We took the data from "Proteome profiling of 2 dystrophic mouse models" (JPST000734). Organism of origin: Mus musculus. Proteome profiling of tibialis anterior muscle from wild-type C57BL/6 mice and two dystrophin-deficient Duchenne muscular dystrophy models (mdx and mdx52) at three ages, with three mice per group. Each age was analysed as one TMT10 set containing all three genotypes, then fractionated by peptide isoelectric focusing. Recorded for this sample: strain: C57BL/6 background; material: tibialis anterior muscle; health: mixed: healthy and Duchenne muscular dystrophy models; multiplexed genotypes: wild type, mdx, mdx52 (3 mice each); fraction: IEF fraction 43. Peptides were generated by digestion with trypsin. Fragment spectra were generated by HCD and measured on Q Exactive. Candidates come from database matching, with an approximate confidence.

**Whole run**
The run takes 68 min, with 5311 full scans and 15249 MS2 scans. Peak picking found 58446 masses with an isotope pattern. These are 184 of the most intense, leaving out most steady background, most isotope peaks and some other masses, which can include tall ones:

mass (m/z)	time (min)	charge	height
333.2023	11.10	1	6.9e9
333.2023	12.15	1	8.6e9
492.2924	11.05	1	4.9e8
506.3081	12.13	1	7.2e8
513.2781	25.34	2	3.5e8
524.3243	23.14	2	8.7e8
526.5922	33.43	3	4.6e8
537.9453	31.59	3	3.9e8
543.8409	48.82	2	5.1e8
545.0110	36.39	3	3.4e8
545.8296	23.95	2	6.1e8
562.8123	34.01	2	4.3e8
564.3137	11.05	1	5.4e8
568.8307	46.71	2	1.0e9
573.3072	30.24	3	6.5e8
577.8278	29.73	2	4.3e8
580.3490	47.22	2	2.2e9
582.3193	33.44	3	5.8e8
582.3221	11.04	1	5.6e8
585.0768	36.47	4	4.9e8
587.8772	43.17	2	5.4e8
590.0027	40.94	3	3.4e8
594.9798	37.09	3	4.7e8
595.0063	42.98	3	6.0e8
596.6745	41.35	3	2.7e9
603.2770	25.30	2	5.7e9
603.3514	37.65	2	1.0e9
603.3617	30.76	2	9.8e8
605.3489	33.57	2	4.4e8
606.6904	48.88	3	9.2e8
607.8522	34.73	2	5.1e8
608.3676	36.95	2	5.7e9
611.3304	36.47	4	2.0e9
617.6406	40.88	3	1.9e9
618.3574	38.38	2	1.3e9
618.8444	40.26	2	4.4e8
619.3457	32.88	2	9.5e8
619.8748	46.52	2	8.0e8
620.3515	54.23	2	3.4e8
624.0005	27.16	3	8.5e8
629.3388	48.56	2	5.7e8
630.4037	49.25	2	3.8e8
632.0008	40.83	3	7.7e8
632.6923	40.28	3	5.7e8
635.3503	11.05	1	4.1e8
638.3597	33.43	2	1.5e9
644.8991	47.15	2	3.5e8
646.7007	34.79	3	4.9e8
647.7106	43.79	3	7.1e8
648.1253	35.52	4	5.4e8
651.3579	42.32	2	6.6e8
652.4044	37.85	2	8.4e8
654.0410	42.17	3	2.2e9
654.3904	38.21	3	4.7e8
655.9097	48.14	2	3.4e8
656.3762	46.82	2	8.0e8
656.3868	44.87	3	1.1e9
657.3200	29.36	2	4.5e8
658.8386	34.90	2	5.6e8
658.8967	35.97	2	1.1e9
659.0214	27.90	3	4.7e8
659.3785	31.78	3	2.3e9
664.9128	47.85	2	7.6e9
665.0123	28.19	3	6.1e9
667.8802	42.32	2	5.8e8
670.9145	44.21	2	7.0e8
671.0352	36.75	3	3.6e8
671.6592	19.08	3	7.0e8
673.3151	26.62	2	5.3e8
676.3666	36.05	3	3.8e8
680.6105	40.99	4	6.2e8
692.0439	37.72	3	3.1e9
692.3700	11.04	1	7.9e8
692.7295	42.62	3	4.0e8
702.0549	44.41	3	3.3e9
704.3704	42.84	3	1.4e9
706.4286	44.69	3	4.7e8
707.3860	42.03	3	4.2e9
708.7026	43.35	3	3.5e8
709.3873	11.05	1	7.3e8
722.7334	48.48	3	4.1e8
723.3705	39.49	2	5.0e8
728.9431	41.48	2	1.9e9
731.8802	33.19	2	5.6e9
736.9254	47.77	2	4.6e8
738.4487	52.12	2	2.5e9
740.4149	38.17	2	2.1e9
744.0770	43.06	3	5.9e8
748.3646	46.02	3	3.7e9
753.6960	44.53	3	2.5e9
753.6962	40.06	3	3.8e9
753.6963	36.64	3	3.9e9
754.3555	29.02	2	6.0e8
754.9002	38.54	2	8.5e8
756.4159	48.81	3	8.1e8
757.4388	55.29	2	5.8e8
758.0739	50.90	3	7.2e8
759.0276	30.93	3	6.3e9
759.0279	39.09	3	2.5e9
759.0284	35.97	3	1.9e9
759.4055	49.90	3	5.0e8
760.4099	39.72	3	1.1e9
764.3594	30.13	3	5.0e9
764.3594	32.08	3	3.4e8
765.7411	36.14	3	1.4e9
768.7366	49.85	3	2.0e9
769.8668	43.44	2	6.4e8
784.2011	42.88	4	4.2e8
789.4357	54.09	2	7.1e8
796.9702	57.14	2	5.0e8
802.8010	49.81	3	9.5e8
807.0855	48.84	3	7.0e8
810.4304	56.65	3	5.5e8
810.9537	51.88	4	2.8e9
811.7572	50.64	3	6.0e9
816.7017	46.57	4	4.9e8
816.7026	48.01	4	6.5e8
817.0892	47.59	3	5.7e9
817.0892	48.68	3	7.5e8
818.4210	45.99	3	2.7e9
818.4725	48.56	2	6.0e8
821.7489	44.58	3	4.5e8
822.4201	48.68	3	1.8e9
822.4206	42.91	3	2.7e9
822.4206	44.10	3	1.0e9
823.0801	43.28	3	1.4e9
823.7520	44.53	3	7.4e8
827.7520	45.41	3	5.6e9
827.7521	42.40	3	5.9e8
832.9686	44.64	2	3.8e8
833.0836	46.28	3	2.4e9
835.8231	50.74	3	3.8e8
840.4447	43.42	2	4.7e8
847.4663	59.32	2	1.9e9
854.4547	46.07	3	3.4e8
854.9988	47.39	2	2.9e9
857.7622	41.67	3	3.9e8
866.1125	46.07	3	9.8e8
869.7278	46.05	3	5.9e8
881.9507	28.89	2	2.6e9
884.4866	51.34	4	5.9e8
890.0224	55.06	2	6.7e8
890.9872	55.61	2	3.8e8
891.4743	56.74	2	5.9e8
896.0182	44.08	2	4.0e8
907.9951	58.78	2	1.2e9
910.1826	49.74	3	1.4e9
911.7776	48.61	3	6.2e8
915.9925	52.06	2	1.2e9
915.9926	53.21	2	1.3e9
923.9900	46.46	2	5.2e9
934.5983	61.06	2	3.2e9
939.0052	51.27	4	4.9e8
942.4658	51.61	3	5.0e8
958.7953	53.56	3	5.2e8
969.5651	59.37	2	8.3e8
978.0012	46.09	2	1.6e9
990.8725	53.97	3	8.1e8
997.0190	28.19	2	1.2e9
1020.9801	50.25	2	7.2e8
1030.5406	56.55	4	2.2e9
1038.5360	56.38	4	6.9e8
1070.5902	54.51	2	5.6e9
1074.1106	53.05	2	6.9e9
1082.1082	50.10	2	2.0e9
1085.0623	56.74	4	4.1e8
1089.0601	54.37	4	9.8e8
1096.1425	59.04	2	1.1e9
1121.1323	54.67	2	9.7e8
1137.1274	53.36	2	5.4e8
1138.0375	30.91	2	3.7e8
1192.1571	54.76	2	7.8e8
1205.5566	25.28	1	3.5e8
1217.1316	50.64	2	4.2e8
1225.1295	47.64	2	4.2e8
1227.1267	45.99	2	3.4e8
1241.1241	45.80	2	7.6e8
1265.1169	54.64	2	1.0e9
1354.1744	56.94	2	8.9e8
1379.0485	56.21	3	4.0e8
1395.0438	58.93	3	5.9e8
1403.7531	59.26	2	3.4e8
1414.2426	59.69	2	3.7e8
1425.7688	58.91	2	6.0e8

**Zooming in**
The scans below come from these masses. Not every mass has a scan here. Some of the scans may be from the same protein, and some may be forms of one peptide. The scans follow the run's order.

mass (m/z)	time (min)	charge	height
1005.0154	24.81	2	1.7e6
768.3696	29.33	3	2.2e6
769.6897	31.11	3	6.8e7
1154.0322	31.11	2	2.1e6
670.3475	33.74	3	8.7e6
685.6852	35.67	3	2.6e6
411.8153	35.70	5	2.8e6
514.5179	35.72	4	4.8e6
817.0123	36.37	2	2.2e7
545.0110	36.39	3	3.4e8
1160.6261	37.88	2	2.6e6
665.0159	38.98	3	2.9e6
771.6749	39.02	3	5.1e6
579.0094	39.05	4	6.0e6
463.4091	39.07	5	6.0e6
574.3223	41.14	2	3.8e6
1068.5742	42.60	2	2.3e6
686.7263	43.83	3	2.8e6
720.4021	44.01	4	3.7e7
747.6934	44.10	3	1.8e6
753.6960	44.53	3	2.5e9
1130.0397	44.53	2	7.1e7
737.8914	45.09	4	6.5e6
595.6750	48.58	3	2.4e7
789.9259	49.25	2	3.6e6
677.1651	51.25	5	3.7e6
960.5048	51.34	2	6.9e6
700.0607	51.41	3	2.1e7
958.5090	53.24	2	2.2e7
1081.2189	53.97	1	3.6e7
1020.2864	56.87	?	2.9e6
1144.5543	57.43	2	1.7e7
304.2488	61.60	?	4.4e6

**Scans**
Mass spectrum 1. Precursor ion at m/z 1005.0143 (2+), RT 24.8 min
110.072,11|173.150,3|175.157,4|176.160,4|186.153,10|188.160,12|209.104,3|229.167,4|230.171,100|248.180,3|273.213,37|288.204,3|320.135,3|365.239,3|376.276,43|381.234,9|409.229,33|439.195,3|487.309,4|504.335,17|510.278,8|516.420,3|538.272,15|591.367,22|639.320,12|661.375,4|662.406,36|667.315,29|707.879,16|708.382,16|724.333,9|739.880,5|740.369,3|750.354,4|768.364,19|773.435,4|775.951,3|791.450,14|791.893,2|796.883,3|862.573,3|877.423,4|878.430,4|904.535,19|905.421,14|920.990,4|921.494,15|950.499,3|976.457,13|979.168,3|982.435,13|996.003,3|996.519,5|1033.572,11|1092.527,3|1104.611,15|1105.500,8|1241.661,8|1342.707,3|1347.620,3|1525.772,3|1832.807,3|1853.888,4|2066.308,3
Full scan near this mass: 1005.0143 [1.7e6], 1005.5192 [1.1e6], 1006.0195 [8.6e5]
Assigned peaks: none
ID: no reliable match

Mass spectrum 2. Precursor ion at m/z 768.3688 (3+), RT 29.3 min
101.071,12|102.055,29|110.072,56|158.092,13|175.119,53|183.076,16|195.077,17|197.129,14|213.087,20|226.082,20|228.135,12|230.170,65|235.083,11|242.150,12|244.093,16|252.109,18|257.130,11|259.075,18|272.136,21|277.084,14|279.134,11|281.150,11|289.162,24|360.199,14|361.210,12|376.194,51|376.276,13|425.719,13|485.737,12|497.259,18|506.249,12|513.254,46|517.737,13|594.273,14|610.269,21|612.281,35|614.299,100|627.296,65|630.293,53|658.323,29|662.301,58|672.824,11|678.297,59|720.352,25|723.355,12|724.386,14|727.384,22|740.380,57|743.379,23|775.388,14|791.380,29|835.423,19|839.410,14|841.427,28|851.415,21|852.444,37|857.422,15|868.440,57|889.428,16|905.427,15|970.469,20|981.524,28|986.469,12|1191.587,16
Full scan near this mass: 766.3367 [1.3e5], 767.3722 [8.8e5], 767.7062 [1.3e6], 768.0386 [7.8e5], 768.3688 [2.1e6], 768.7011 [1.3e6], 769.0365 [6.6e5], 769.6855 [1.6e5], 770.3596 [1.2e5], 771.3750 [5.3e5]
Assigned peaks:
175.119	y1
289.162	y2
376.194	y3
513.254	y4
257.130	y4(2+)
627.296	y5
740.380	y6
868.440	y7
981.524	y8
361.210	b1
662.301	b4
775.388	b5
889.428	b6
158.092	y1-NH3
272.136	y2-NH3
610.269	y5-NH3
723.355	y6-NH3
851.415	y7-NH3
425.719	y7-H2O(2+)
101.071	imm Q
102.055	imm E
110.072	imm H
230.170	tag ion
ID: (tmt)-MEGDLNE(me)M(ox)E(me)IQLNHSNR (toss-up); (tmt)-M(ox)EGDLNE(me)ME(me)IQLNHSNR (long shot)
Too few site-determining ions to place the modification firmly.
From: Myosin-1 (Myh1, Q5SX40) (or a close relative)

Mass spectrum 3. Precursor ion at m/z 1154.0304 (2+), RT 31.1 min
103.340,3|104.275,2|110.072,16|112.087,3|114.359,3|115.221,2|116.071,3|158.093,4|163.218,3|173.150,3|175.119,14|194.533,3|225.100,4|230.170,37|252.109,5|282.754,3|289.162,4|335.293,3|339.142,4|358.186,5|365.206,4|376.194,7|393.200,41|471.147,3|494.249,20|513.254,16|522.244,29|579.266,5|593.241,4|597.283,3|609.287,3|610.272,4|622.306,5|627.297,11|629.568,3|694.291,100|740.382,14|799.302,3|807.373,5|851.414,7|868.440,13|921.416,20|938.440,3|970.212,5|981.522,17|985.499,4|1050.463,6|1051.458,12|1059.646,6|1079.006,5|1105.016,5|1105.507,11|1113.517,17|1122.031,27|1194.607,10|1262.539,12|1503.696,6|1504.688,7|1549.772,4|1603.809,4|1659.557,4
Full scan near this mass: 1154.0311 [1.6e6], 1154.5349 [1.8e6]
Assigned peaks:
175.119	y1
289.162	y2
376.194	y3
513.254	y4
627.297	y5
740.382	y6
868.440	y7
981.522	y8
393.200	b1
522.244	b2
579.266	b3
694.291	b4
807.373	b5
921.416	b6
1050.463	b7
158.093	y1-NH3
358.186	y3-H2O
609.287	y5-H2O
610.272	y5-NH3
851.414	y7-NH3
1549.772	y13-CH4SO
1262.539	b9-CH4SO
365.206	a1
494.249	a2
1122.031	prec-CH4SO(2+)
225.100	internal HS
252.109	internal NH
339.142	internal NHS
110.072	imm H
112.087	imm R-NH3
230.170	tag ion
ID: (tmt)-M(diox)EGDLNEM(ox)EIQLNHSNR (very likely)
From: Myosin-1 (Myh1, Q5SX40) (or a close relative)

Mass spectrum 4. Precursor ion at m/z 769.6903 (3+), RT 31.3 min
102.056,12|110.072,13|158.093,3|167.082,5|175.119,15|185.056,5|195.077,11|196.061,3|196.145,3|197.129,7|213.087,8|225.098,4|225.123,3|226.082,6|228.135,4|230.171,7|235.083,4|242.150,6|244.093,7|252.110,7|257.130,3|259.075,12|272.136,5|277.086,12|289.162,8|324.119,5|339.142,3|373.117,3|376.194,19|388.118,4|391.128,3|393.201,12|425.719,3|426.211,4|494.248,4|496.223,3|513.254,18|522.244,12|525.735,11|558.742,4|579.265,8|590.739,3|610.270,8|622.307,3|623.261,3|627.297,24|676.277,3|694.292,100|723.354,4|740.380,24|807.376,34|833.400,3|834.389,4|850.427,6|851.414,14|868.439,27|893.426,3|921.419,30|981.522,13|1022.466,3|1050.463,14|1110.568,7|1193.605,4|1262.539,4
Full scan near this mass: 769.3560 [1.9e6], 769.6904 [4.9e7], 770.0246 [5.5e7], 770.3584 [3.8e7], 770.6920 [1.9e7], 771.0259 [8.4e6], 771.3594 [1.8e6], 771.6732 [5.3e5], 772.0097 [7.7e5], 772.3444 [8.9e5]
Same neutral mass as scan 3, in a different charge state and at about the same time. Recurring here: scan 3's y1, y2, y3, y4, y5, y6, y7 and y8.
Assigned peaks:
175.119	y1
289.162	y2
376.194	y3
513.254	y4
257.130	y4(2+)
627.297	y5
740.380	y6
868.439	y7
981.522	y8
1110.568	y9
393.201	b1
522.244	b2
579.265	b3
694.292	b4
807.376	b5
921.419	b6
1050.463	b7
158.093	y1-NH3
272.136	y2-NH3
496.223	y4-NH3
610.270	y5-NH3
723.354	y6-NH3
850.427	y7-H2O
851.414	y7-NH3
425.719	y7-H2O(2+)
426.211	y7-NH3(2+)
1193.605	y10-CH4SO
676.277	b4-H2O
1262.539	b9-CH4SO
494.248	a2
893.426	a6
1022.466	a7
225.098	internal HS
226.082	internal NE-H2O
228.135	internal LN
242.150	internal IQ
244.093	internal NE
252.110	internal NH
259.075	internal EM(ox)-H2O
277.086	internal EM(ox)
339.142	internal NHS
373.117	internal NEM(ox)-H2O
391.128	internal NEM(ox)
102.056	imm E
110.072	imm H
230.171	tag ion
ID: (tmt)-M(diox)EGDLNEM(ox)EIQLNHSNR (very likely)
From: Myosin-1 (Myh1, Q5SX40) (or a close relative)

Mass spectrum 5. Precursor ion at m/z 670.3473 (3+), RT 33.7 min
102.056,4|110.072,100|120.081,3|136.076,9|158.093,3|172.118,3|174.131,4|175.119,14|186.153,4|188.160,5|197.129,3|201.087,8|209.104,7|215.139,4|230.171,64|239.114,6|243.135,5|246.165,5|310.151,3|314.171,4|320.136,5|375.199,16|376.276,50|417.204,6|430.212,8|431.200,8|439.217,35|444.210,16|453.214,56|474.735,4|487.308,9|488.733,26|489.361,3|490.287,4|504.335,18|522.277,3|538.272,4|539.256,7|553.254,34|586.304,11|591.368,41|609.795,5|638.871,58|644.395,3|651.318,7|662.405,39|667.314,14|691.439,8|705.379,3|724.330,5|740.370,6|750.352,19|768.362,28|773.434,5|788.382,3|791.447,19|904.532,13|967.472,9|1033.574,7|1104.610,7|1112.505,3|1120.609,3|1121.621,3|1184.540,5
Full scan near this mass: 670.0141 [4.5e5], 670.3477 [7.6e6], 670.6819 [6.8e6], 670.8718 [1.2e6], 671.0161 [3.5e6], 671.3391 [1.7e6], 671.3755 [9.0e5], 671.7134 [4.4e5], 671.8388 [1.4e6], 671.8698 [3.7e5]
Assigned peaks: none
ID: no reliable match

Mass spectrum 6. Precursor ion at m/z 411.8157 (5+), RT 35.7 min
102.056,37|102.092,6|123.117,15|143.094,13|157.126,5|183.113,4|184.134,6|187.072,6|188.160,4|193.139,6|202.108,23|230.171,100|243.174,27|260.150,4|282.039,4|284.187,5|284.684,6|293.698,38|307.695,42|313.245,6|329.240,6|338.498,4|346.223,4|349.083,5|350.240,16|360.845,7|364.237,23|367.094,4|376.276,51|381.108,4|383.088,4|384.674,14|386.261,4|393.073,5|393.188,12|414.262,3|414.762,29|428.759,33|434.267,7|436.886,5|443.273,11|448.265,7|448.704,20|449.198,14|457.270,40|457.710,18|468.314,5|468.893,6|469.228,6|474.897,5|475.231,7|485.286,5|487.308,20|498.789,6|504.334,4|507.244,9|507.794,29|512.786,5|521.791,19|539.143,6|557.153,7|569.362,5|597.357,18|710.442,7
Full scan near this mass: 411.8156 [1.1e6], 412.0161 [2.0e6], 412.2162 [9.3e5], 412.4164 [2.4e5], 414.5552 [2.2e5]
Assigned peaks:
376.276	y1
504.334	y2
393.188	y4(2+)
457.710	y5(2+)
507.244	y6(2+)
329.240	b1
243.174	b2(2+)
307.695	b3(2+)
364.237	b4(2+)
428.759	b5(2+)
457.270	b6(2+)
521.791	b7(2+)
487.308	y2-NH3
384.674	y4-NH3(2+)
448.704	y5-H2O(2+)
449.198	y5-NH3(2+)
468.314	b2-NH3
597.357	b3-NH3
710.442	b4-NH3
448.265	b6-H2O(2+)
512.786	b7-H2O(2+)
187.072	internal EG
282.039	internal NE(ca)
539.143	internal ENE(ca)Q
102.056	imm E
230.171	tag ion
ID: (tmt)-VRELEGEVENEQK(tmt) with a calcium ion in place of two protons (+37.947 Da) (unlocalised) (very likely)
From: Myosin-1 (Myh1, Q5SX40) (or a close relative)

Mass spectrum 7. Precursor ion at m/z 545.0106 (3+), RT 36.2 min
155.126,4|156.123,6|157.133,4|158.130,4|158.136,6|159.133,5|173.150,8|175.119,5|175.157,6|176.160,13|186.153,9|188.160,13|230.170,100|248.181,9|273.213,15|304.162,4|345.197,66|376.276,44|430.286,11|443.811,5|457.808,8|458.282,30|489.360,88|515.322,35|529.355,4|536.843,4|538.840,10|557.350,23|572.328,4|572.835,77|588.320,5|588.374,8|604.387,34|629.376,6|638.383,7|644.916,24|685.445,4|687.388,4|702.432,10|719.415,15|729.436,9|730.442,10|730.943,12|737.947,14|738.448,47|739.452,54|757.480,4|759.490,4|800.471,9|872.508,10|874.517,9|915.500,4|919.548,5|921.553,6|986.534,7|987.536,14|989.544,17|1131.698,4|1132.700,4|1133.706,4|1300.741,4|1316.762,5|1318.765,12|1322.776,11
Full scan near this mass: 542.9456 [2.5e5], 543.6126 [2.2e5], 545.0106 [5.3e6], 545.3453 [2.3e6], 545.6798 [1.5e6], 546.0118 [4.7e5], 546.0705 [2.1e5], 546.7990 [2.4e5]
Assigned peaks:
376.276	y1
489.360	y2
604.387	y3
719.415	y4
538.840	y5(2+)
588.374	y6(2+)
644.916	y7(2+)
345.197	b1
458.282	b2
557.350	b3
457.808	b4(2+)
515.322	b5(2+)
572.835	b6(2+)
629.376	b7(2+)
430.286	a2
529.355	a3
588.320	internal K(tmt)DD
685.445	internal LVK(tmt)D
687.388	internal VK(tmt)DD
230.170	tag ion
ID: (tmt)-DLVK(tmt)DDIK(tmt) (near certain)
From: Pyruvate dehydrogenase protein X component, mitochondrial (Pdhx, Q8BKZ9)

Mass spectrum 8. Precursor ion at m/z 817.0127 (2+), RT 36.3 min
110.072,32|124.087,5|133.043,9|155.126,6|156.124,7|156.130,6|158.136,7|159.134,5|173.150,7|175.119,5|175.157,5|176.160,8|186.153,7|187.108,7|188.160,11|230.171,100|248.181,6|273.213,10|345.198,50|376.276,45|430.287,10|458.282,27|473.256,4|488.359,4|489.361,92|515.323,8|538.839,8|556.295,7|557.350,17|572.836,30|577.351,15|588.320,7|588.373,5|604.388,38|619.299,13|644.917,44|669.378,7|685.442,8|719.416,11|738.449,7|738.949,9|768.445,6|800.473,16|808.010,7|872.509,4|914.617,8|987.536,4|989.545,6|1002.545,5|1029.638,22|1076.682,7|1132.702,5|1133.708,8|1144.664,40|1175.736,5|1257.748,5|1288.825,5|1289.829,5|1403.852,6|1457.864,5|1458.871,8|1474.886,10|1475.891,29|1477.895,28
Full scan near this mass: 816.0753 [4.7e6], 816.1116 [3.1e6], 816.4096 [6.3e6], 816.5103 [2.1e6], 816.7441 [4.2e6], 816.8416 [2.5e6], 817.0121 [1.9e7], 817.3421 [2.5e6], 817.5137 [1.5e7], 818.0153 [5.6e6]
The same neutral mass as scan 7, at another charge and at about the same time. The peaks in common include scan 7's b6(2+), y1, y2, y3, y4, y5(2+), y6(2+) and y7(2+).
Assigned peaks:
376.276	y1
489.361	y2
604.388	y3
719.416	y4
1076.682	y5
538.839	y5(2+)
1175.736	y6
588.373	y6(2+)
1288.825	y7
644.917	y7(2+)
345.198	b1
458.282	b2
557.350	b3
914.617	b4
1029.638	b5
515.323	b5(2+)
1144.664	b6
572.836	b6(2+)
1257.748	b7
430.287	a2
808.010	prec-H2O(2+)
588.320	internal K(tmt)DD
685.442	internal LVK(tmt)D
230.171	tag ion
1289.829	y7 isotope
ID: (tmt)-DLVK(tmt)DDIK(tmt) (near certain)
From: Pyruvate dehydrogenase protein X component, mitochondrial (Pdhx, Q8BKZ9)

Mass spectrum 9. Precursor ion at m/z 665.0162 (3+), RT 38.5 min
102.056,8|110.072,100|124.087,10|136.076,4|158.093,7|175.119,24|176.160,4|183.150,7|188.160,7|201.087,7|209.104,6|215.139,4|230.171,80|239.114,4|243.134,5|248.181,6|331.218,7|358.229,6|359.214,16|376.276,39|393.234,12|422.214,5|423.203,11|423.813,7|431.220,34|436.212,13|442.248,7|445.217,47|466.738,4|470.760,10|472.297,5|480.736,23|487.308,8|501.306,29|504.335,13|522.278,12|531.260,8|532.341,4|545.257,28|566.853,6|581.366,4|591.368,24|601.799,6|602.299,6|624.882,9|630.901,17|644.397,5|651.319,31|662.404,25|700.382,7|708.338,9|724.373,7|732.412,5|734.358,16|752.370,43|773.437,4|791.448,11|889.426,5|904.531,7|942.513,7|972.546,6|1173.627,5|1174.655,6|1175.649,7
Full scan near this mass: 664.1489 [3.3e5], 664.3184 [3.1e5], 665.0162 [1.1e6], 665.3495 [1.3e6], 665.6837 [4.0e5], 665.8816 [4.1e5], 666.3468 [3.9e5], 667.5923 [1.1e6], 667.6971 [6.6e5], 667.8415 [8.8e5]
Assigned peaks:
376.276	y1
504.335	y2
591.368	y3
662.404	y4
791.448	y5
904.531	y6
393.234	b1
522.278	b2
651.319	b3
752.370	b4
889.426	b5
445.217	b5(2+)
480.736	b6(2+)
545.257	b7(2+)
601.799	b8(2+)
487.308	y2-NH3
644.397	y4-H2O
773.437	y5-H2O
734.358	b4-H2O
436.212	b5-H2O(2+)
724.373	a4
201.087	internal AE
209.104	internal HA
215.139	internal EL-CO
239.114	internal TH
243.134	internal EL
102.056	imm E
110.072	imm H
136.076	imm Y
230.171	tag ion
602.299	b8(2+) isotope
ID: (tmt)-YEETHAELEASQK(tmt) (near certain)
From: Myosin-1 (Myh1, Q5SX40) (or a close relative)

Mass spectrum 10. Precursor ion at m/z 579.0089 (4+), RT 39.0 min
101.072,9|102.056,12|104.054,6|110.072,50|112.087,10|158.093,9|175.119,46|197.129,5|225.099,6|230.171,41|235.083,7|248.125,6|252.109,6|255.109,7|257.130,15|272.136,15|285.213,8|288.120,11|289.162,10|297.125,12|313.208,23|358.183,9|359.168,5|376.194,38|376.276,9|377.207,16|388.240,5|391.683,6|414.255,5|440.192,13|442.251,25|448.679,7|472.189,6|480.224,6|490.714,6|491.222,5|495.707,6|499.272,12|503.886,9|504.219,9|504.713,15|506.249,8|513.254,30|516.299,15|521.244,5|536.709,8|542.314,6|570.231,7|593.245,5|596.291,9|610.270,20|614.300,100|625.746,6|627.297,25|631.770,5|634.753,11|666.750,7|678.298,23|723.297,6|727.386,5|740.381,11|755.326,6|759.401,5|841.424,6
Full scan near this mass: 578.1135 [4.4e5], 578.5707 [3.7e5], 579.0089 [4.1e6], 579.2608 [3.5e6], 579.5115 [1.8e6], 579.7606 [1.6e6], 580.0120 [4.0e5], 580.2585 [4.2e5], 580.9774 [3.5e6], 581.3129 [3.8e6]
Relative to scan 4, the neutral mass is about 5.96 Da heavier. Shared peaks include that scan's y1, y2, y3, y4, y4(2+), y5 and y6.
Assigned peaks:
175.119	y1
289.162	y2
376.194	y3
513.254	y4
257.130	y4(2+)
627.297	y5
740.381	y6
377.207	b1
506.249	b2
678.298	b4
158.093	y1-NH3
272.136	y2-NH3
358.183	y3-H2O
359.168	y3-NH3
248.125	y4-H2O(2+)
610.270	y5-NH3
631.770	y10-NH3(2+)
442.251	b2-CH4SO
499.272	b3-CH4SO
614.300	b4-CH4SO
727.386	b5-CH4SO
841.424	b6-CH4SO
225.099	internal HS
252.109	internal NH
101.072	imm Q
102.056	imm E
104.054	imm M
110.072	imm H
112.087	imm R-NH3
230.171	tag ion
ID: (tmt)-M(ox)EGDLNEMEIQLNHSNR, carrying a calcium ion in place of two protons (+37.947 Da) at an undetermined site (very likely)
From: Myosin-1 (Myh1, Q5SX40) (or a close relative)

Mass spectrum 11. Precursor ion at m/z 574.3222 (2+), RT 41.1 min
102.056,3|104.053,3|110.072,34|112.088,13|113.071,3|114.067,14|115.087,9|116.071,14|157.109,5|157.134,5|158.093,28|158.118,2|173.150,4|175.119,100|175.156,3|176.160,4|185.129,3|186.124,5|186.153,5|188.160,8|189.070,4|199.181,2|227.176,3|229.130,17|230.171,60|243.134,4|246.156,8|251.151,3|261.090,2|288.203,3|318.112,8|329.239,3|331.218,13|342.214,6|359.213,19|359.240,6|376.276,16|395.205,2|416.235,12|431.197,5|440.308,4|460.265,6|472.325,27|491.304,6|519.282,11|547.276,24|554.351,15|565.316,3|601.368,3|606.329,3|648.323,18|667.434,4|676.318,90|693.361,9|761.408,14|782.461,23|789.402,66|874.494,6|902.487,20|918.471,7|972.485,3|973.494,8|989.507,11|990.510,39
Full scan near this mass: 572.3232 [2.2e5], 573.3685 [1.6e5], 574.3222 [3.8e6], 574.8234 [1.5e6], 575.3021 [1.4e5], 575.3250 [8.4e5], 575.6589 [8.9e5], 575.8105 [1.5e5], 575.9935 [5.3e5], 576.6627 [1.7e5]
Assigned peaks:
175.119	y1
246.156	y2
359.240	y3
472.325	y4
601.368	y5
359.213	b1
416.235	b2
547.276	b3
676.318	b4
789.402	b5
902.487	b6
157.109	y1-H2O
158.093	y1-NH3
229.130	y2-NH3
342.214	y3-NH3
331.218	a1
519.282	a3
648.323	a4
761.408	a5
874.494	a6
565.316	prec-H2O(2+)
157.134	internal LA-CO
185.129	internal LA
189.070	internal GM
199.181	internal LL-CO
227.176	internal LL
243.134	internal EL
261.090	internal ME
318.112	internal GME
431.197	internal GMEL
102.056	imm E
104.053	imm M
112.088	imm R-NH3
230.171	tag ion
ID: (tmt)-EGMELLAR (near certain)
From: Rab3 GTPase-activating protein non-catalytic subunit (Rab3gap2, Q8BMG7)

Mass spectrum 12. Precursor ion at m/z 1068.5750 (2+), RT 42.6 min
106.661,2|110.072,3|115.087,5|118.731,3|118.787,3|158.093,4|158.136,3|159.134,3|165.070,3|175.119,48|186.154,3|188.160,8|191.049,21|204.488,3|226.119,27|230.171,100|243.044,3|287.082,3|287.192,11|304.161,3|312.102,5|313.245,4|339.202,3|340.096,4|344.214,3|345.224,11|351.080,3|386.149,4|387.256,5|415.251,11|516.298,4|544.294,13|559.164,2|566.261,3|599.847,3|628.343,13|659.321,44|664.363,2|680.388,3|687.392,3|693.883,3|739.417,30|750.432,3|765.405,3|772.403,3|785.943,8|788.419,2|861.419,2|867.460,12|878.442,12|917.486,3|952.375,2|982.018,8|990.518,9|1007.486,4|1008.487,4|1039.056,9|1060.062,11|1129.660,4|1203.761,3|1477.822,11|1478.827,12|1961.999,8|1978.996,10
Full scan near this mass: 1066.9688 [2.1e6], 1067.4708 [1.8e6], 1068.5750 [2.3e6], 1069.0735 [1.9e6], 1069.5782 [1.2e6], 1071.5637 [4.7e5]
Assigned peaks:
175.119	y1
304.161	y2
566.261	y4
878.442	y7
1007.486	y8
1477.822	y10
739.417	y10(2+)
287.192	b1
415.251	b2
544.294	b3
659.321	b4
772.403	b5
1129.660	b6
693.883	b8(2+)
750.432	b9(2+)
785.943	b10(2+)
867.460	b11(2+)
158.093	y1-NH3
861.419	y7-NH3
788.419	y11-NH3(2+)
387.256	a2
516.298	a3
1060.062	prec-NH3(2+)
230.171	tag ion
1008.487	y8 isotope
1478.827	y10 isotope
ID: (tmt)-GQEDLK(tmt)EQLAM(diox)VER (very likely)
From: Myosin-1 (Myh1, Q5SX40) (or a close relative)

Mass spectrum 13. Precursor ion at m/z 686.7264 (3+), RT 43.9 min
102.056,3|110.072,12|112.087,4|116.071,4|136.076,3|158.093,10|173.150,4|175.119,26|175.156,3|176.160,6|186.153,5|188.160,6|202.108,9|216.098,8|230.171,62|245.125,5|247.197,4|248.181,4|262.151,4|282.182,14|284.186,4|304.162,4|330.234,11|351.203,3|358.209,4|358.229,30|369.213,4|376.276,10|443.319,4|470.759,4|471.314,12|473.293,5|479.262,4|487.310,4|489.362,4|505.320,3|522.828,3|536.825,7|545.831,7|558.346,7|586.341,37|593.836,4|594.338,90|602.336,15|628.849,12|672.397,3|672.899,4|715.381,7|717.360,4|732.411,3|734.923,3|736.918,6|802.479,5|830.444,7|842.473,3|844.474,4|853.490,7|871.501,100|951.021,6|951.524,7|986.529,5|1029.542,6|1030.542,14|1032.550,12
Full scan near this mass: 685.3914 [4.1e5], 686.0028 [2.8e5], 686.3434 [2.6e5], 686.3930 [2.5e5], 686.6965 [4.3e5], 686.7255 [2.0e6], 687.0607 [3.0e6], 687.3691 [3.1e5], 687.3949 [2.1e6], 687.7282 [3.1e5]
Assigned peaks:
175.119	y1
262.151	y2
802.479	y7
871.501	y8
986.529	y9
672.397	y10(2+)
736.918	y11(2+)
358.229	b1
471.314	b2
586.341	b3
715.381	b4
536.825	b5(2+)
594.338	b6(2+)
628.849	b7(2+)
734.923	b9(2+)
842.473	b11(2+)
158.093	y1-NH3
245.125	y2-NH3
358.209	y3-NH3
853.490	y8-H2O
330.234	a1
443.319	a2
558.346	a3
216.098	internal SQ
282.182	internal S(-h2o)LV
369.213	internal S(-h2o)LVS
473.293	internal K(tmt)D
487.310	internal EK(tmt)
602.336	internal DEK(tmt)
717.360	internal DEK(tmt)D
102.056	imm E
112.087	imm R-NH3
230.171	tag ion
672.899	y10(2+) isotope
ID: (tmt)-QLDEK(tmt)DS(-h2o)LVSQLSR (very likely)
From: Myosin-1 (Myh1, Q5SX40)

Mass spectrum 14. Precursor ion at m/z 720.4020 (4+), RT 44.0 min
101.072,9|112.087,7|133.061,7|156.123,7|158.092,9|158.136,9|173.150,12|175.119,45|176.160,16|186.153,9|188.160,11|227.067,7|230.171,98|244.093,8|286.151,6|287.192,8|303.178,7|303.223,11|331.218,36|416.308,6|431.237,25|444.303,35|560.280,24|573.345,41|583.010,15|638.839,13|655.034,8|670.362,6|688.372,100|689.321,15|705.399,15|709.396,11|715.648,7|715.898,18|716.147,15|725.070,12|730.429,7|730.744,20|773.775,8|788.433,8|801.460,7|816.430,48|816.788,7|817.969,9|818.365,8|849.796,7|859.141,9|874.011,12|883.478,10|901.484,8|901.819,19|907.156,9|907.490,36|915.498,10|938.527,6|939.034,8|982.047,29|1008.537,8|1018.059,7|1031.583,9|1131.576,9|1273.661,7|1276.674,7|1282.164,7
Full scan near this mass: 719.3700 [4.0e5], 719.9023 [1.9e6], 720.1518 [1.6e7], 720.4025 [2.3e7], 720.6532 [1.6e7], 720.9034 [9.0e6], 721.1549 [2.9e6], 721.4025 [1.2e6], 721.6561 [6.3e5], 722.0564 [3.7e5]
Assigned peaks:
175.119	y1
303.178	y2
431.237	y3
560.280	y4
689.321	y5
818.365	y6
1276.674	y8
638.839	y8(2+)
874.011	y10(2+)
583.010	y10(3+)
938.527	y11(2+)
982.047	y12(2+)
655.034	y12(3+)
1031.583	y13(2+)
730.744	y14(3+)
849.796	y17(3+)
331.218	b1
444.303	b2
573.345	b3
688.372	b4
816.430	b5
915.498	b6
1131.576	b8
801.460	b10(2+)
730.429	b13(3+)
859.141	b16(3+)
158.092	y1-NH3
286.151	y2-NH3
670.362	b4-H2O
303.223	a1
416.308	a2
788.433	a5
715.648	prec-H2O(4+)
715.898	prec-NH3(4+)
244.093	internal DQ
101.072	imm Q
112.087	imm R-NH3
230.171	tag ion
716.147	prec-NH3(4+) isotope
939.034	y11(2+) isotope
ID: (tmt)-TLEDQVSELK(tmt)TK(tmt)EEEQQR with an M+1 precursor (near certain)
From: Myosin-1 (Myh1, Q5SX40)

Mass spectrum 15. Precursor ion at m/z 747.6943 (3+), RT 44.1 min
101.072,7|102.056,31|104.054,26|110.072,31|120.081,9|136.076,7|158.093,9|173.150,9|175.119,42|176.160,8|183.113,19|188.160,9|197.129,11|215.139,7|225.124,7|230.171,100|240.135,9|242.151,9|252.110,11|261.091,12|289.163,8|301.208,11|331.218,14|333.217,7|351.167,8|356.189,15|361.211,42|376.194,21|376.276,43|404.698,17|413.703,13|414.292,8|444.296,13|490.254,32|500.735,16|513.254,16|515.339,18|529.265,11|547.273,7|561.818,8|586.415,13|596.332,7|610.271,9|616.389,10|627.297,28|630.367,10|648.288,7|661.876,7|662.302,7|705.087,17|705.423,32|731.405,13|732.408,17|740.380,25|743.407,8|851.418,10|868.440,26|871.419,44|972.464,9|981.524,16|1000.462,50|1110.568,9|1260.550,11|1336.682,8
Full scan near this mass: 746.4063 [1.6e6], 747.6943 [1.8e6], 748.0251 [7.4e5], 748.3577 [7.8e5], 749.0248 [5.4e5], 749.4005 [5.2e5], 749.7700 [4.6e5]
Assigned peaks:
175.119	y1
289.163	y2
376.194	y3
513.254	y4
627.297	y5
740.380	y6
868.440	y7
981.524	y8
1110.568	y9
361.211	b1
490.254	b2
547.273	b3
871.419	b6
1000.462	b7
1260.550	b9
158.093	y1-NH3
610.271	y5-NH3
851.418	y7-NH3
529.265	b3-H2O
333.217	a1
972.464	a7
242.151	internal IQ
252.110	internal NH
261.091	internal EM
101.072	imm Q
102.056	imm E
104.054	imm M
110.072	imm H
230.171	tag ion
ID: (tmt)-MEGD(-h2o)LNEMEIQLNHSNR (toss-up)
From: Myosin-1 (Myh1, Q5SX40) (or a close relative), if the peptide is right

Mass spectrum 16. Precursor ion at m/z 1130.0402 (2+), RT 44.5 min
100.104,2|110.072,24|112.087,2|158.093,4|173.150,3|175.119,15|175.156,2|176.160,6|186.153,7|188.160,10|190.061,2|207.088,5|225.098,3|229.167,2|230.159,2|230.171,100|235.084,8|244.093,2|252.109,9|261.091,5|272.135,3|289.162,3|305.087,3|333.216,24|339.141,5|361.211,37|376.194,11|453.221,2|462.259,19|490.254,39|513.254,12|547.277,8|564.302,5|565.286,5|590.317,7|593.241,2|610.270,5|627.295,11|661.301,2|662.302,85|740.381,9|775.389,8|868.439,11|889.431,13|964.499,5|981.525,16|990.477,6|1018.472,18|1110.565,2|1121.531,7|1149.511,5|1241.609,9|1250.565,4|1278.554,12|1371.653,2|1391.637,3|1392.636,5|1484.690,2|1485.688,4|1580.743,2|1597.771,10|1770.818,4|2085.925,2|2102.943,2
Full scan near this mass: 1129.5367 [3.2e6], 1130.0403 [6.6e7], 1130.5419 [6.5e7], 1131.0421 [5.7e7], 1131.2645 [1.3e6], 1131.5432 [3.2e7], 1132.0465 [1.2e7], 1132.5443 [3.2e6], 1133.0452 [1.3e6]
Against scan 3, this peptide measures about 47.98 Da lighter. Shared peaks include scan 3's y1, y2, y3, y4, y5, y6, y7 and y8.
Assigned peaks:
175.119	y1
289.162	y2
376.194	y3
513.254	y4
627.295	y5
740.381	y6
868.439	y7
981.525	y8
1110.565	y9
1241.609	y10
1484.690	y12
1597.771	y13
361.211	b1
490.254	b2
547.277	b3
662.302	b4
775.389	b5
889.431	b6
1018.472	b7
1149.511	b8
1278.554	b9
1391.637	b10
158.093	y1-NH3
272.135	y2-NH3
610.270	y5-NH3
964.499	y8-NH3
1580.743	y13-NH3
333.216	a1
462.259	a2
990.477	a7
1250.565	a9
1121.531	prec-NH3(2+)
207.088	internal HS-H2O
225.098	internal HS
244.093	internal NE
252.109	internal NH
261.091	internal EM
339.141	internal NHS
110.072	imm H
112.087	imm R-NH3
230.171	tag ion
ID: (tmt)-MEGDLNEMEIQLNHSNR (near certain)
From: Myosin-1 (Myh1, Q5SX40) (or a close relative)

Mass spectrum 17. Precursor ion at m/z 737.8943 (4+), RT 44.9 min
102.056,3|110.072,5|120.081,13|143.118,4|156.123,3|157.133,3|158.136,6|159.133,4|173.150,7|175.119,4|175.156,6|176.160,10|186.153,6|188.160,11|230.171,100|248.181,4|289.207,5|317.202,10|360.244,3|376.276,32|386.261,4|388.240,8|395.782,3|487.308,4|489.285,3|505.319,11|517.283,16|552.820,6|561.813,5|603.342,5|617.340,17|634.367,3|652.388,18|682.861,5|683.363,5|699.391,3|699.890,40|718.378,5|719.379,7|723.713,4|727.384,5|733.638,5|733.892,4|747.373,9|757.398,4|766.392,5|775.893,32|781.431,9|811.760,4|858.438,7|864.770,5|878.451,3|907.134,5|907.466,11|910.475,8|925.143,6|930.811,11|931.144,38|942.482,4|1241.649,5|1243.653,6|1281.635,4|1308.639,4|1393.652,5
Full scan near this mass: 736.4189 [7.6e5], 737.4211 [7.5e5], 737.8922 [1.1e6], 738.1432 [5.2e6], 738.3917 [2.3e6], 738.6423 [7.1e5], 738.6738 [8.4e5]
Assigned peaks:
376.276	y1
505.319	y2
652.388	y3
781.431	y4
910.475	y5
634.367	y6(2+)
699.890	y7(2+)
757.398	y8(2+)
858.438	y10(2+)
317.202	b1
388.240	b2
517.283	b3
747.373	b5
552.820	b6(2+)
617.340	b7(2+)
682.861	b8(2+)
718.378	b9(2+)
775.893	b10(2+)
766.392	b14(3+)
487.308	y2-H2O
289.207	a1
360.244	a2
489.285	a3
719.379	a5
733.638	prec-NH3(4+)
102.056	imm E
120.081	imm F
230.171	tag ion
683.363	b8(2+) isotope
733.892	prec-NH3(4+) isotope
ID: (tmt)-SAETEK(tmt)EMAN(deam)MK(tmt)EEFEK(tmt) (near certain)
From: Myosin-1 (Myh1, Q5SX40)

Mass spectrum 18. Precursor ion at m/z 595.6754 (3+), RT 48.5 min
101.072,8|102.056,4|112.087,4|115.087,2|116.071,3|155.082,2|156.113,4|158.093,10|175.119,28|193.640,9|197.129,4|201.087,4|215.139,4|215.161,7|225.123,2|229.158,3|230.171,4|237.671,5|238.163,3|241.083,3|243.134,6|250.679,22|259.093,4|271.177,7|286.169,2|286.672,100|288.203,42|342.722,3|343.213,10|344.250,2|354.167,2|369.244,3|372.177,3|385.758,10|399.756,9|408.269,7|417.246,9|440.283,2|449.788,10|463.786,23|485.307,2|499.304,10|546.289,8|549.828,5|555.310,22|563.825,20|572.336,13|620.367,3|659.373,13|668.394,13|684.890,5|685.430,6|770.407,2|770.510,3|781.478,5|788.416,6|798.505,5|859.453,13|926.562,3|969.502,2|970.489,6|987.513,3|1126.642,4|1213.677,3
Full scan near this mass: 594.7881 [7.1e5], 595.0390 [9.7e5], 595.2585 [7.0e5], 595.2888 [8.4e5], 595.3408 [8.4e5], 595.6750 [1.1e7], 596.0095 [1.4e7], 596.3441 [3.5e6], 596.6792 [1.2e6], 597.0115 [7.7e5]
Assigned peaks:
175.119	y1
288.203	y2
417.246	y3
546.289	y4
659.373	y5
788.416	y6
859.453	y7
987.513	y8
1213.677	y10
193.640	b1(2+)
229.158	b2(2+)
572.336	b3
286.672	b3(2+)
343.213	b4(2+)
798.505	b5
399.756	b5(2+)
926.562	b6
463.786	b6(2+)
499.304	b7(2+)
1126.642	b8
563.825	b8(2+)
620.367	b9(2+)
684.890	b10(2+)
158.093	y1-NH3
271.177	y2-NH3
770.407	y6-H2O
969.502	y8-H2O
970.489	y8-NH3
440.283	b2-NH3
555.310	b3-NH3
668.394	b4-NH3
781.478	b5-NH3
770.510	a5
201.087	internal AE
215.139	internal EI-CO
225.123	internal EI-H2O
241.083	internal EE-H2O
243.134	internal EI
259.093	internal EE
354.167	internal EIE-H2O
372.177	internal EIE
101.072	imm Q
102.056	imm E
112.087	imm R-NH3
230.171	tag ion
ID: (tmt)-RAN(deam)LLQAEIEELR (near certain)
From: Myosin-1 (Myh1, Q5SX40) (or a close relative)

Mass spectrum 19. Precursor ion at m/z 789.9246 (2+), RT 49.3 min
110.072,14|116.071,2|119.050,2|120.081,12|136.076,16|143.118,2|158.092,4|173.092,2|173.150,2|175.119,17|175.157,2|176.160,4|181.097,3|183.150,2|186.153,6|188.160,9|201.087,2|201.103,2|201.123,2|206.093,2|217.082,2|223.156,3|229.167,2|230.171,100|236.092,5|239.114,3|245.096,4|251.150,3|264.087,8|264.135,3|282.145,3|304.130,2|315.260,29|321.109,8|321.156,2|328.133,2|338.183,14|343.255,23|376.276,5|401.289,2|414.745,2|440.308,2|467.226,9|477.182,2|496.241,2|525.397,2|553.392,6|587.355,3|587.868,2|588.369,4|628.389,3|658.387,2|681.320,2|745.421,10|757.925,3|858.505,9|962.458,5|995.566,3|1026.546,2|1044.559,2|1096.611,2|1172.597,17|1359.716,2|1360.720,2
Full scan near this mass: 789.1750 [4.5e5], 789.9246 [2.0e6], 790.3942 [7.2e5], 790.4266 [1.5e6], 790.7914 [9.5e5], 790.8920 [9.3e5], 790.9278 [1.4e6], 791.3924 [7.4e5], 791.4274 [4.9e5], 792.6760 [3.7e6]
Assigned peaks:
175.119	y1
338.183	y2
467.226	y3
681.320	y5
343.255	b1
440.308	b2
553.392	b3
158.092	y1-NH3
321.156	y2-NH3
962.458	y8-CH4SO
1172.597	y10-CH4SO
315.260	a1
525.397	a3
757.925	prec-CH4SO(2+)
136.076	imm Y
230.171	tag ion
ID: (tmt)-IPLPM(ox)TVDEYR (near certain)
From: Membrane-associated phosphatidylinositol transfer protein 2 (Pitpnm2, Q6ZPQ6)

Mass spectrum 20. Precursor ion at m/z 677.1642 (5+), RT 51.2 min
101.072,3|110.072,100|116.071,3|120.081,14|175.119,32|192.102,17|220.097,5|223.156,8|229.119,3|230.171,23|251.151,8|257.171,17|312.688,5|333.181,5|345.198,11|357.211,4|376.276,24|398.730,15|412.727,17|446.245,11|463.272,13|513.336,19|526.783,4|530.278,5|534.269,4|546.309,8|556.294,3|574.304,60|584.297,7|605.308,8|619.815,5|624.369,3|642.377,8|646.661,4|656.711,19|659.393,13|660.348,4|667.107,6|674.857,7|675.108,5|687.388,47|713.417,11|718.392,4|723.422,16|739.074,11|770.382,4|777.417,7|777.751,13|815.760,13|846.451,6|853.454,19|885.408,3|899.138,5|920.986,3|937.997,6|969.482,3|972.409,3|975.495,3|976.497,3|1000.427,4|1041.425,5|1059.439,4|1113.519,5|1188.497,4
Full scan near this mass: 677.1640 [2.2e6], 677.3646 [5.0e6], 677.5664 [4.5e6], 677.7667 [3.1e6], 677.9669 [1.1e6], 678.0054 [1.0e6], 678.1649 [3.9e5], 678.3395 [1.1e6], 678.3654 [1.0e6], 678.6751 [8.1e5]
Assigned peaks:
175.119	y1
534.269	y4
605.308	y5
718.392	y6
846.451	y7
975.495	y8
723.422	y10(2+)
937.997	y14(2+)
739.074	y17(3+)
777.417	y18(3+)
815.760	y19(3+)
853.454	y20(3+)
899.138	y21(3+)
345.198	b1
446.245	b2
574.304	b3
687.388	b4
412.727	b5(2+)
526.783	b7(2+)
584.297	b8(2+)
619.815	b9(2+)
556.294	b3-H2O
546.309	a3
659.393	a4
223.156	internal LH-CO
229.119	internal LD
251.151	internal LH
101.072	imm Q
110.072	imm H
230.171	tag ion
777.751	y18(3+) isotope
976.497	y8 isotope
ID: (tmt)-DTQLHLDDALRGQEDLK(tmt)EQLAMVER (near certain)
From: Myosin-1 (Myh1, Q5SX40) (or a close relative)

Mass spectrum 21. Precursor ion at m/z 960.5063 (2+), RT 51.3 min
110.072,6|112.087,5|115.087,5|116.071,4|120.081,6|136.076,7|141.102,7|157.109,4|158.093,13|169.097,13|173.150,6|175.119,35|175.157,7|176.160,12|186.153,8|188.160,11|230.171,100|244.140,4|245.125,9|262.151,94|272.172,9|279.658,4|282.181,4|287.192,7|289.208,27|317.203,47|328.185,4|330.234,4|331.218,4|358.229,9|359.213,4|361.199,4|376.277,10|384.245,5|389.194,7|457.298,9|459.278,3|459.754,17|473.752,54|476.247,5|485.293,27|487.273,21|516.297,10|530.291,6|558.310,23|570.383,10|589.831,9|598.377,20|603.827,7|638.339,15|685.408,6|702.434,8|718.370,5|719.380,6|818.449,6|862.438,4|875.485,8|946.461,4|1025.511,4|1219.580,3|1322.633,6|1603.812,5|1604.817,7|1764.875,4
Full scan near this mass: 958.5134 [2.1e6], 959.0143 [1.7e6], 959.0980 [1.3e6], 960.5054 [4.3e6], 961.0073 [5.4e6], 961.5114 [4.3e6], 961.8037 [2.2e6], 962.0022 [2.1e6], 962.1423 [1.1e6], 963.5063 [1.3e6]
Assigned peaks:
175.119	y1
262.151	y2
476.247	y4
718.370	y6
946.461	y8
1322.633	y11
1603.812	y14
317.203	b1
485.293	b3
598.377	b4
685.408	b5
875.485	b6
157.109	y1-H2O
158.093	y1-NH3
244.140	y2-H2O
245.125	y2-NH3
289.208	a1
457.298	a3
570.383	a4
282.181	internal PAI
112.087	imm R-NH3
230.171	tag ion
1604.817	y14 isotope
ID: (tmt)-SPAISW(kyn)VNNLEVDSR (very likely)
From: UDP-glucose:glycoprotein glucosyltransferase 1 (Uggt1, Q6P5E4)

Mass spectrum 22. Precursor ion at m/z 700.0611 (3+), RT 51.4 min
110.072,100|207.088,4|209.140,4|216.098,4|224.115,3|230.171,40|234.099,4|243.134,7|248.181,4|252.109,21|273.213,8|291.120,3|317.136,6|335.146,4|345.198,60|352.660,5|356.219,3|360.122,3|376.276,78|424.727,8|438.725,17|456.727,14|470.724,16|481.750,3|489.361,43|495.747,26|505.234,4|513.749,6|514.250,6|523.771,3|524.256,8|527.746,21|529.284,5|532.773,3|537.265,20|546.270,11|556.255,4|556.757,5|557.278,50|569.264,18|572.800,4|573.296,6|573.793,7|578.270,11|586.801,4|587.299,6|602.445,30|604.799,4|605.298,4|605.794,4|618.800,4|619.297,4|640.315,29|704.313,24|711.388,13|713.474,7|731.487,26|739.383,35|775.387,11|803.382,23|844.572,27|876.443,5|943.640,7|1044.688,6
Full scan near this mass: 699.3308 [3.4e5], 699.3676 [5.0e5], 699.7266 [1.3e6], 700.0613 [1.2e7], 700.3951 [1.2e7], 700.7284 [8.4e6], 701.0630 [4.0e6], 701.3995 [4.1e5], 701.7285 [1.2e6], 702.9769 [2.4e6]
Assigned peaks:
376.276	y1
489.361	y2
602.445	y3
731.487	y4
844.572	y5
943.640	y6
1044.688	y7
345.198	b1
557.278	b3
704.313	b4
803.382	b5
470.724	b6(2+)
527.746	b7(2+)
578.270	b8(2+)
713.474	y4-H2O
640.315	b4-CH4SO
739.383	b5-CH4SO
876.443	b6-CH4SO
569.264	b8-H2O(2+)
618.800	b9-H2O(2+)
529.284	a3
775.387	a5
216.098	internal NT
224.115	internal HN-CO
243.134	internal LE
252.109	internal HN
356.219	internal LEL
360.122	internal PDM(ox)
110.072	imm H
230.171	tag ion
619.297	b9-H2O(2+) isotope
ID: (tmt)-DPDM(ox)VHNTVLELIK(tmt) (near certain)
From: 2,4-dienoyl-CoA reductase [(3E)-enoyl-CoA-producing], mitochondrial (Decr1, Q9CQ62)

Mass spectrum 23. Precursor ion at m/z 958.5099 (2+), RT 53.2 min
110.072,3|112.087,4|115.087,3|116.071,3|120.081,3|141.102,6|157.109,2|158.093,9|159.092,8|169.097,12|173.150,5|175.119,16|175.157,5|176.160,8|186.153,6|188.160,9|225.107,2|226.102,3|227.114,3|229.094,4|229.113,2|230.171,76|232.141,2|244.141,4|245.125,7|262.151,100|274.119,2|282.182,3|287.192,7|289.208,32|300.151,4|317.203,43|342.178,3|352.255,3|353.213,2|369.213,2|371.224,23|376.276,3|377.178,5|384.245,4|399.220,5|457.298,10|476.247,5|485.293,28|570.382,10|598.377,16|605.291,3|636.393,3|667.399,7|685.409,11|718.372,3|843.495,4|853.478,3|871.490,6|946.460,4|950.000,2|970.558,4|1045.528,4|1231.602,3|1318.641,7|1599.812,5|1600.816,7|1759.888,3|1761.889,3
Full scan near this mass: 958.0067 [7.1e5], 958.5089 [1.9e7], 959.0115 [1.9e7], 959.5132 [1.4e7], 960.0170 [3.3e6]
Compared with scan 21, this peptide measures about 3.99 Da lighter. Shared peaks include scan 21's b3, b4, b5, y1, y2, y4, y6 and y8. Moved by the same mass: that scan's b6 to 871.490, y11 to 1318.641, y14 to 1599.812.
Assigned peaks:
175.119	y1
262.151	y2
377.178	y3
476.247	y4
605.291	y5
718.372	y6
946.460	y8
1045.528	y9
1231.602	y10
1318.641	y11
1599.812	y14
317.203	b1
485.293	b3
598.377	b4
685.409	b5
871.490	b6
970.558	b7
157.109	y1-H2O
158.093	y1-NH3
244.141	y2-H2O
245.125	y2-NH3
667.399	b5-H2O
853.478	b6-H2O
289.208	a1
457.298	a3
570.382	a4
843.495	a6
950.000	prec-NH3(2+)
141.102	internal PA-CO
169.097	internal PA
229.094	internal NN
274.119	internal SW
282.182	internal PAI
342.178	internal NNL
369.213	internal PAIS
112.087	imm R-NH3
159.092	imm W
230.171	tag ion
1600.816	y14 isotope
ID: (tmt)-SPAISWVNNLEVDSR (near certain)
From: UDP-glucose:glycoprotein glucosyltransferase 1 (Uggt1, Q6P5E4)

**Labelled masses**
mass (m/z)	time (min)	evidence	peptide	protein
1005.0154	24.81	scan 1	unassigned	-
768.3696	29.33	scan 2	(tmt)-MEGDLNE(me)M(ox)E(me)IQLNHSNR (site uncertain)	Myh1 (or a close relative)
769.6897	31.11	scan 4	(tmt)-M(diox)EGDLNEM(ox)EIQLNHSNR	Myh1 (or a close relative)
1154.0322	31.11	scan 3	(tmt)-M(diox)EGDLNEM(ox)EIQLNHSNR	Myh1 (or a close relative)
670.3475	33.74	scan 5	unassigned	-
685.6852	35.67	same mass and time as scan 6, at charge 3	(tmt)-VRELEGEVENEQK(tmt) with a calcium ion in place of two protons (+37.947 Da) (unlocalised)	Myh1 (or a close relative)
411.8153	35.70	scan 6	(tmt)-VRELEGEVENEQK(tmt) with a calcium ion in place of two protons (+37.947 Da); the site is not settled	Myh1 (or a close relative)
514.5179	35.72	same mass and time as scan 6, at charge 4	(tmt)-VRELEGEVENEQK(tmt) plus a calcium ion in place of two protons (+37.947 Da), site not determined	Myh1 (or a close relative)
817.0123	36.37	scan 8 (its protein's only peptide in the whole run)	(tmt)-DLVK(tmt)DDIK(tmt)	Pdhx (rests on one peptide)
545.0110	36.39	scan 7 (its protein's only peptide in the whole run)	(tmt)-DLVK(tmt)DDIK(tmt)	Pdhx (rests on one peptide)
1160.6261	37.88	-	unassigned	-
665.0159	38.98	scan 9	(tmt)-YEETHAELEASQK(tmt)	Myh1 (or a close relative)
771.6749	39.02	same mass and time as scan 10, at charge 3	(tmt)-M(ox)EGDLNEMEIQLNHSNR, carrying a calcium ion in place of two protons (+37.947 Da) at an undetermined site	Myh1 (or a close relative)
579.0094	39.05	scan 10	(tmt)-M(ox)EGDLNEMEIQLNHSNR + a calcium ion in place of two protons (+37.947 Da) (site open)	Myh1 (or a close relative)
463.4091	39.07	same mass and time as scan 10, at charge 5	(tmt)-M(ox)EGDLNEMEIQLNHSNR plus a calcium ion in place of two protons (+37.947 Da), site not determined	Myh1 (or a close relative)
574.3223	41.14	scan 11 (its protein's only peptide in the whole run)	(tmt)-EGMELLAR	Rab3gap2 (rests on one peptide)
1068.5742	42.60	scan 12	(tmt)-GQEDLK(tmt)EQLAM(diox)VER	Myh1 (or a close relative)
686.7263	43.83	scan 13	(tmt)-QLDEK(tmt)DS(-h2o)LVSQLSR	Myh1
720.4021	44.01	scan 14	(tmt)-TLEDQVSELK(tmt)TK(tmt)EEEQQR with an M+1 precursor	Myh1
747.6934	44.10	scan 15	(tmt)-MEGD(-h2o)LNEMEIQLNHSNR (only a guess)	Myh1 (or a close relative), if the peptide is right
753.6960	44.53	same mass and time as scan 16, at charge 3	(tmt)-MEGDLNEMEIQLNHSNR	Myh1 (or a close relative)
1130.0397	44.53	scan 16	(tmt)-MEGDLNEMEIQLNHSNR	Myh1 (or a close relative)
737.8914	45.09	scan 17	(tmt)-SAETEK(tmt)EMAN(deam)MK(tmt)EEFEK(tmt)	Myh1
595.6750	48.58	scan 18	(tmt)-RAN(deam)LLQAEIEELR	Myh1 (or a close relative)
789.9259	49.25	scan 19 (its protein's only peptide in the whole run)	(tmt)-IPLPM(ox)TVDEYR	Pitpnm2 (rests on one peptide)
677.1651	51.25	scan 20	(tmt)-DTQLHLDDALRGQEDLK(tmt)EQLAMVER	Myh1 (or a close relative)
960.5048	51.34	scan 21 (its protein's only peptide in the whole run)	(tmt)-SPAISW(kyn)VNNLEVDSR	Uggt1 (rests on one peptide)
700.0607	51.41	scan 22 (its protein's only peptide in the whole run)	(tmt)-DPDM(ox)VHNTVLELIK(tmt)	Decr1 (rests on one peptide)
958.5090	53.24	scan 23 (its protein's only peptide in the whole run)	(tmt)-SPAISWVNNLEVDSR	Uggt1 (rests on one peptide)
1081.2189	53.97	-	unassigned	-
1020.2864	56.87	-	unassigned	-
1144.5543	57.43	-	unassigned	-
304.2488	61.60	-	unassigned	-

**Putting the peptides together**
- Scans 2, 3, 4, 6, 9, 10, 12, 13, 14, 16, 17, 18 and 20: 9 peptides of Myosin-1 (Myh1, Q5SX40). These scans cover residues 849-865, 1258-1275, 1297-1310, 1467-1479, 1625-1641, 1659-1696 and 1826-1838 of its 1942 residues. 6 of the peptides could also come from a close relative. Scan 15 may belong here too.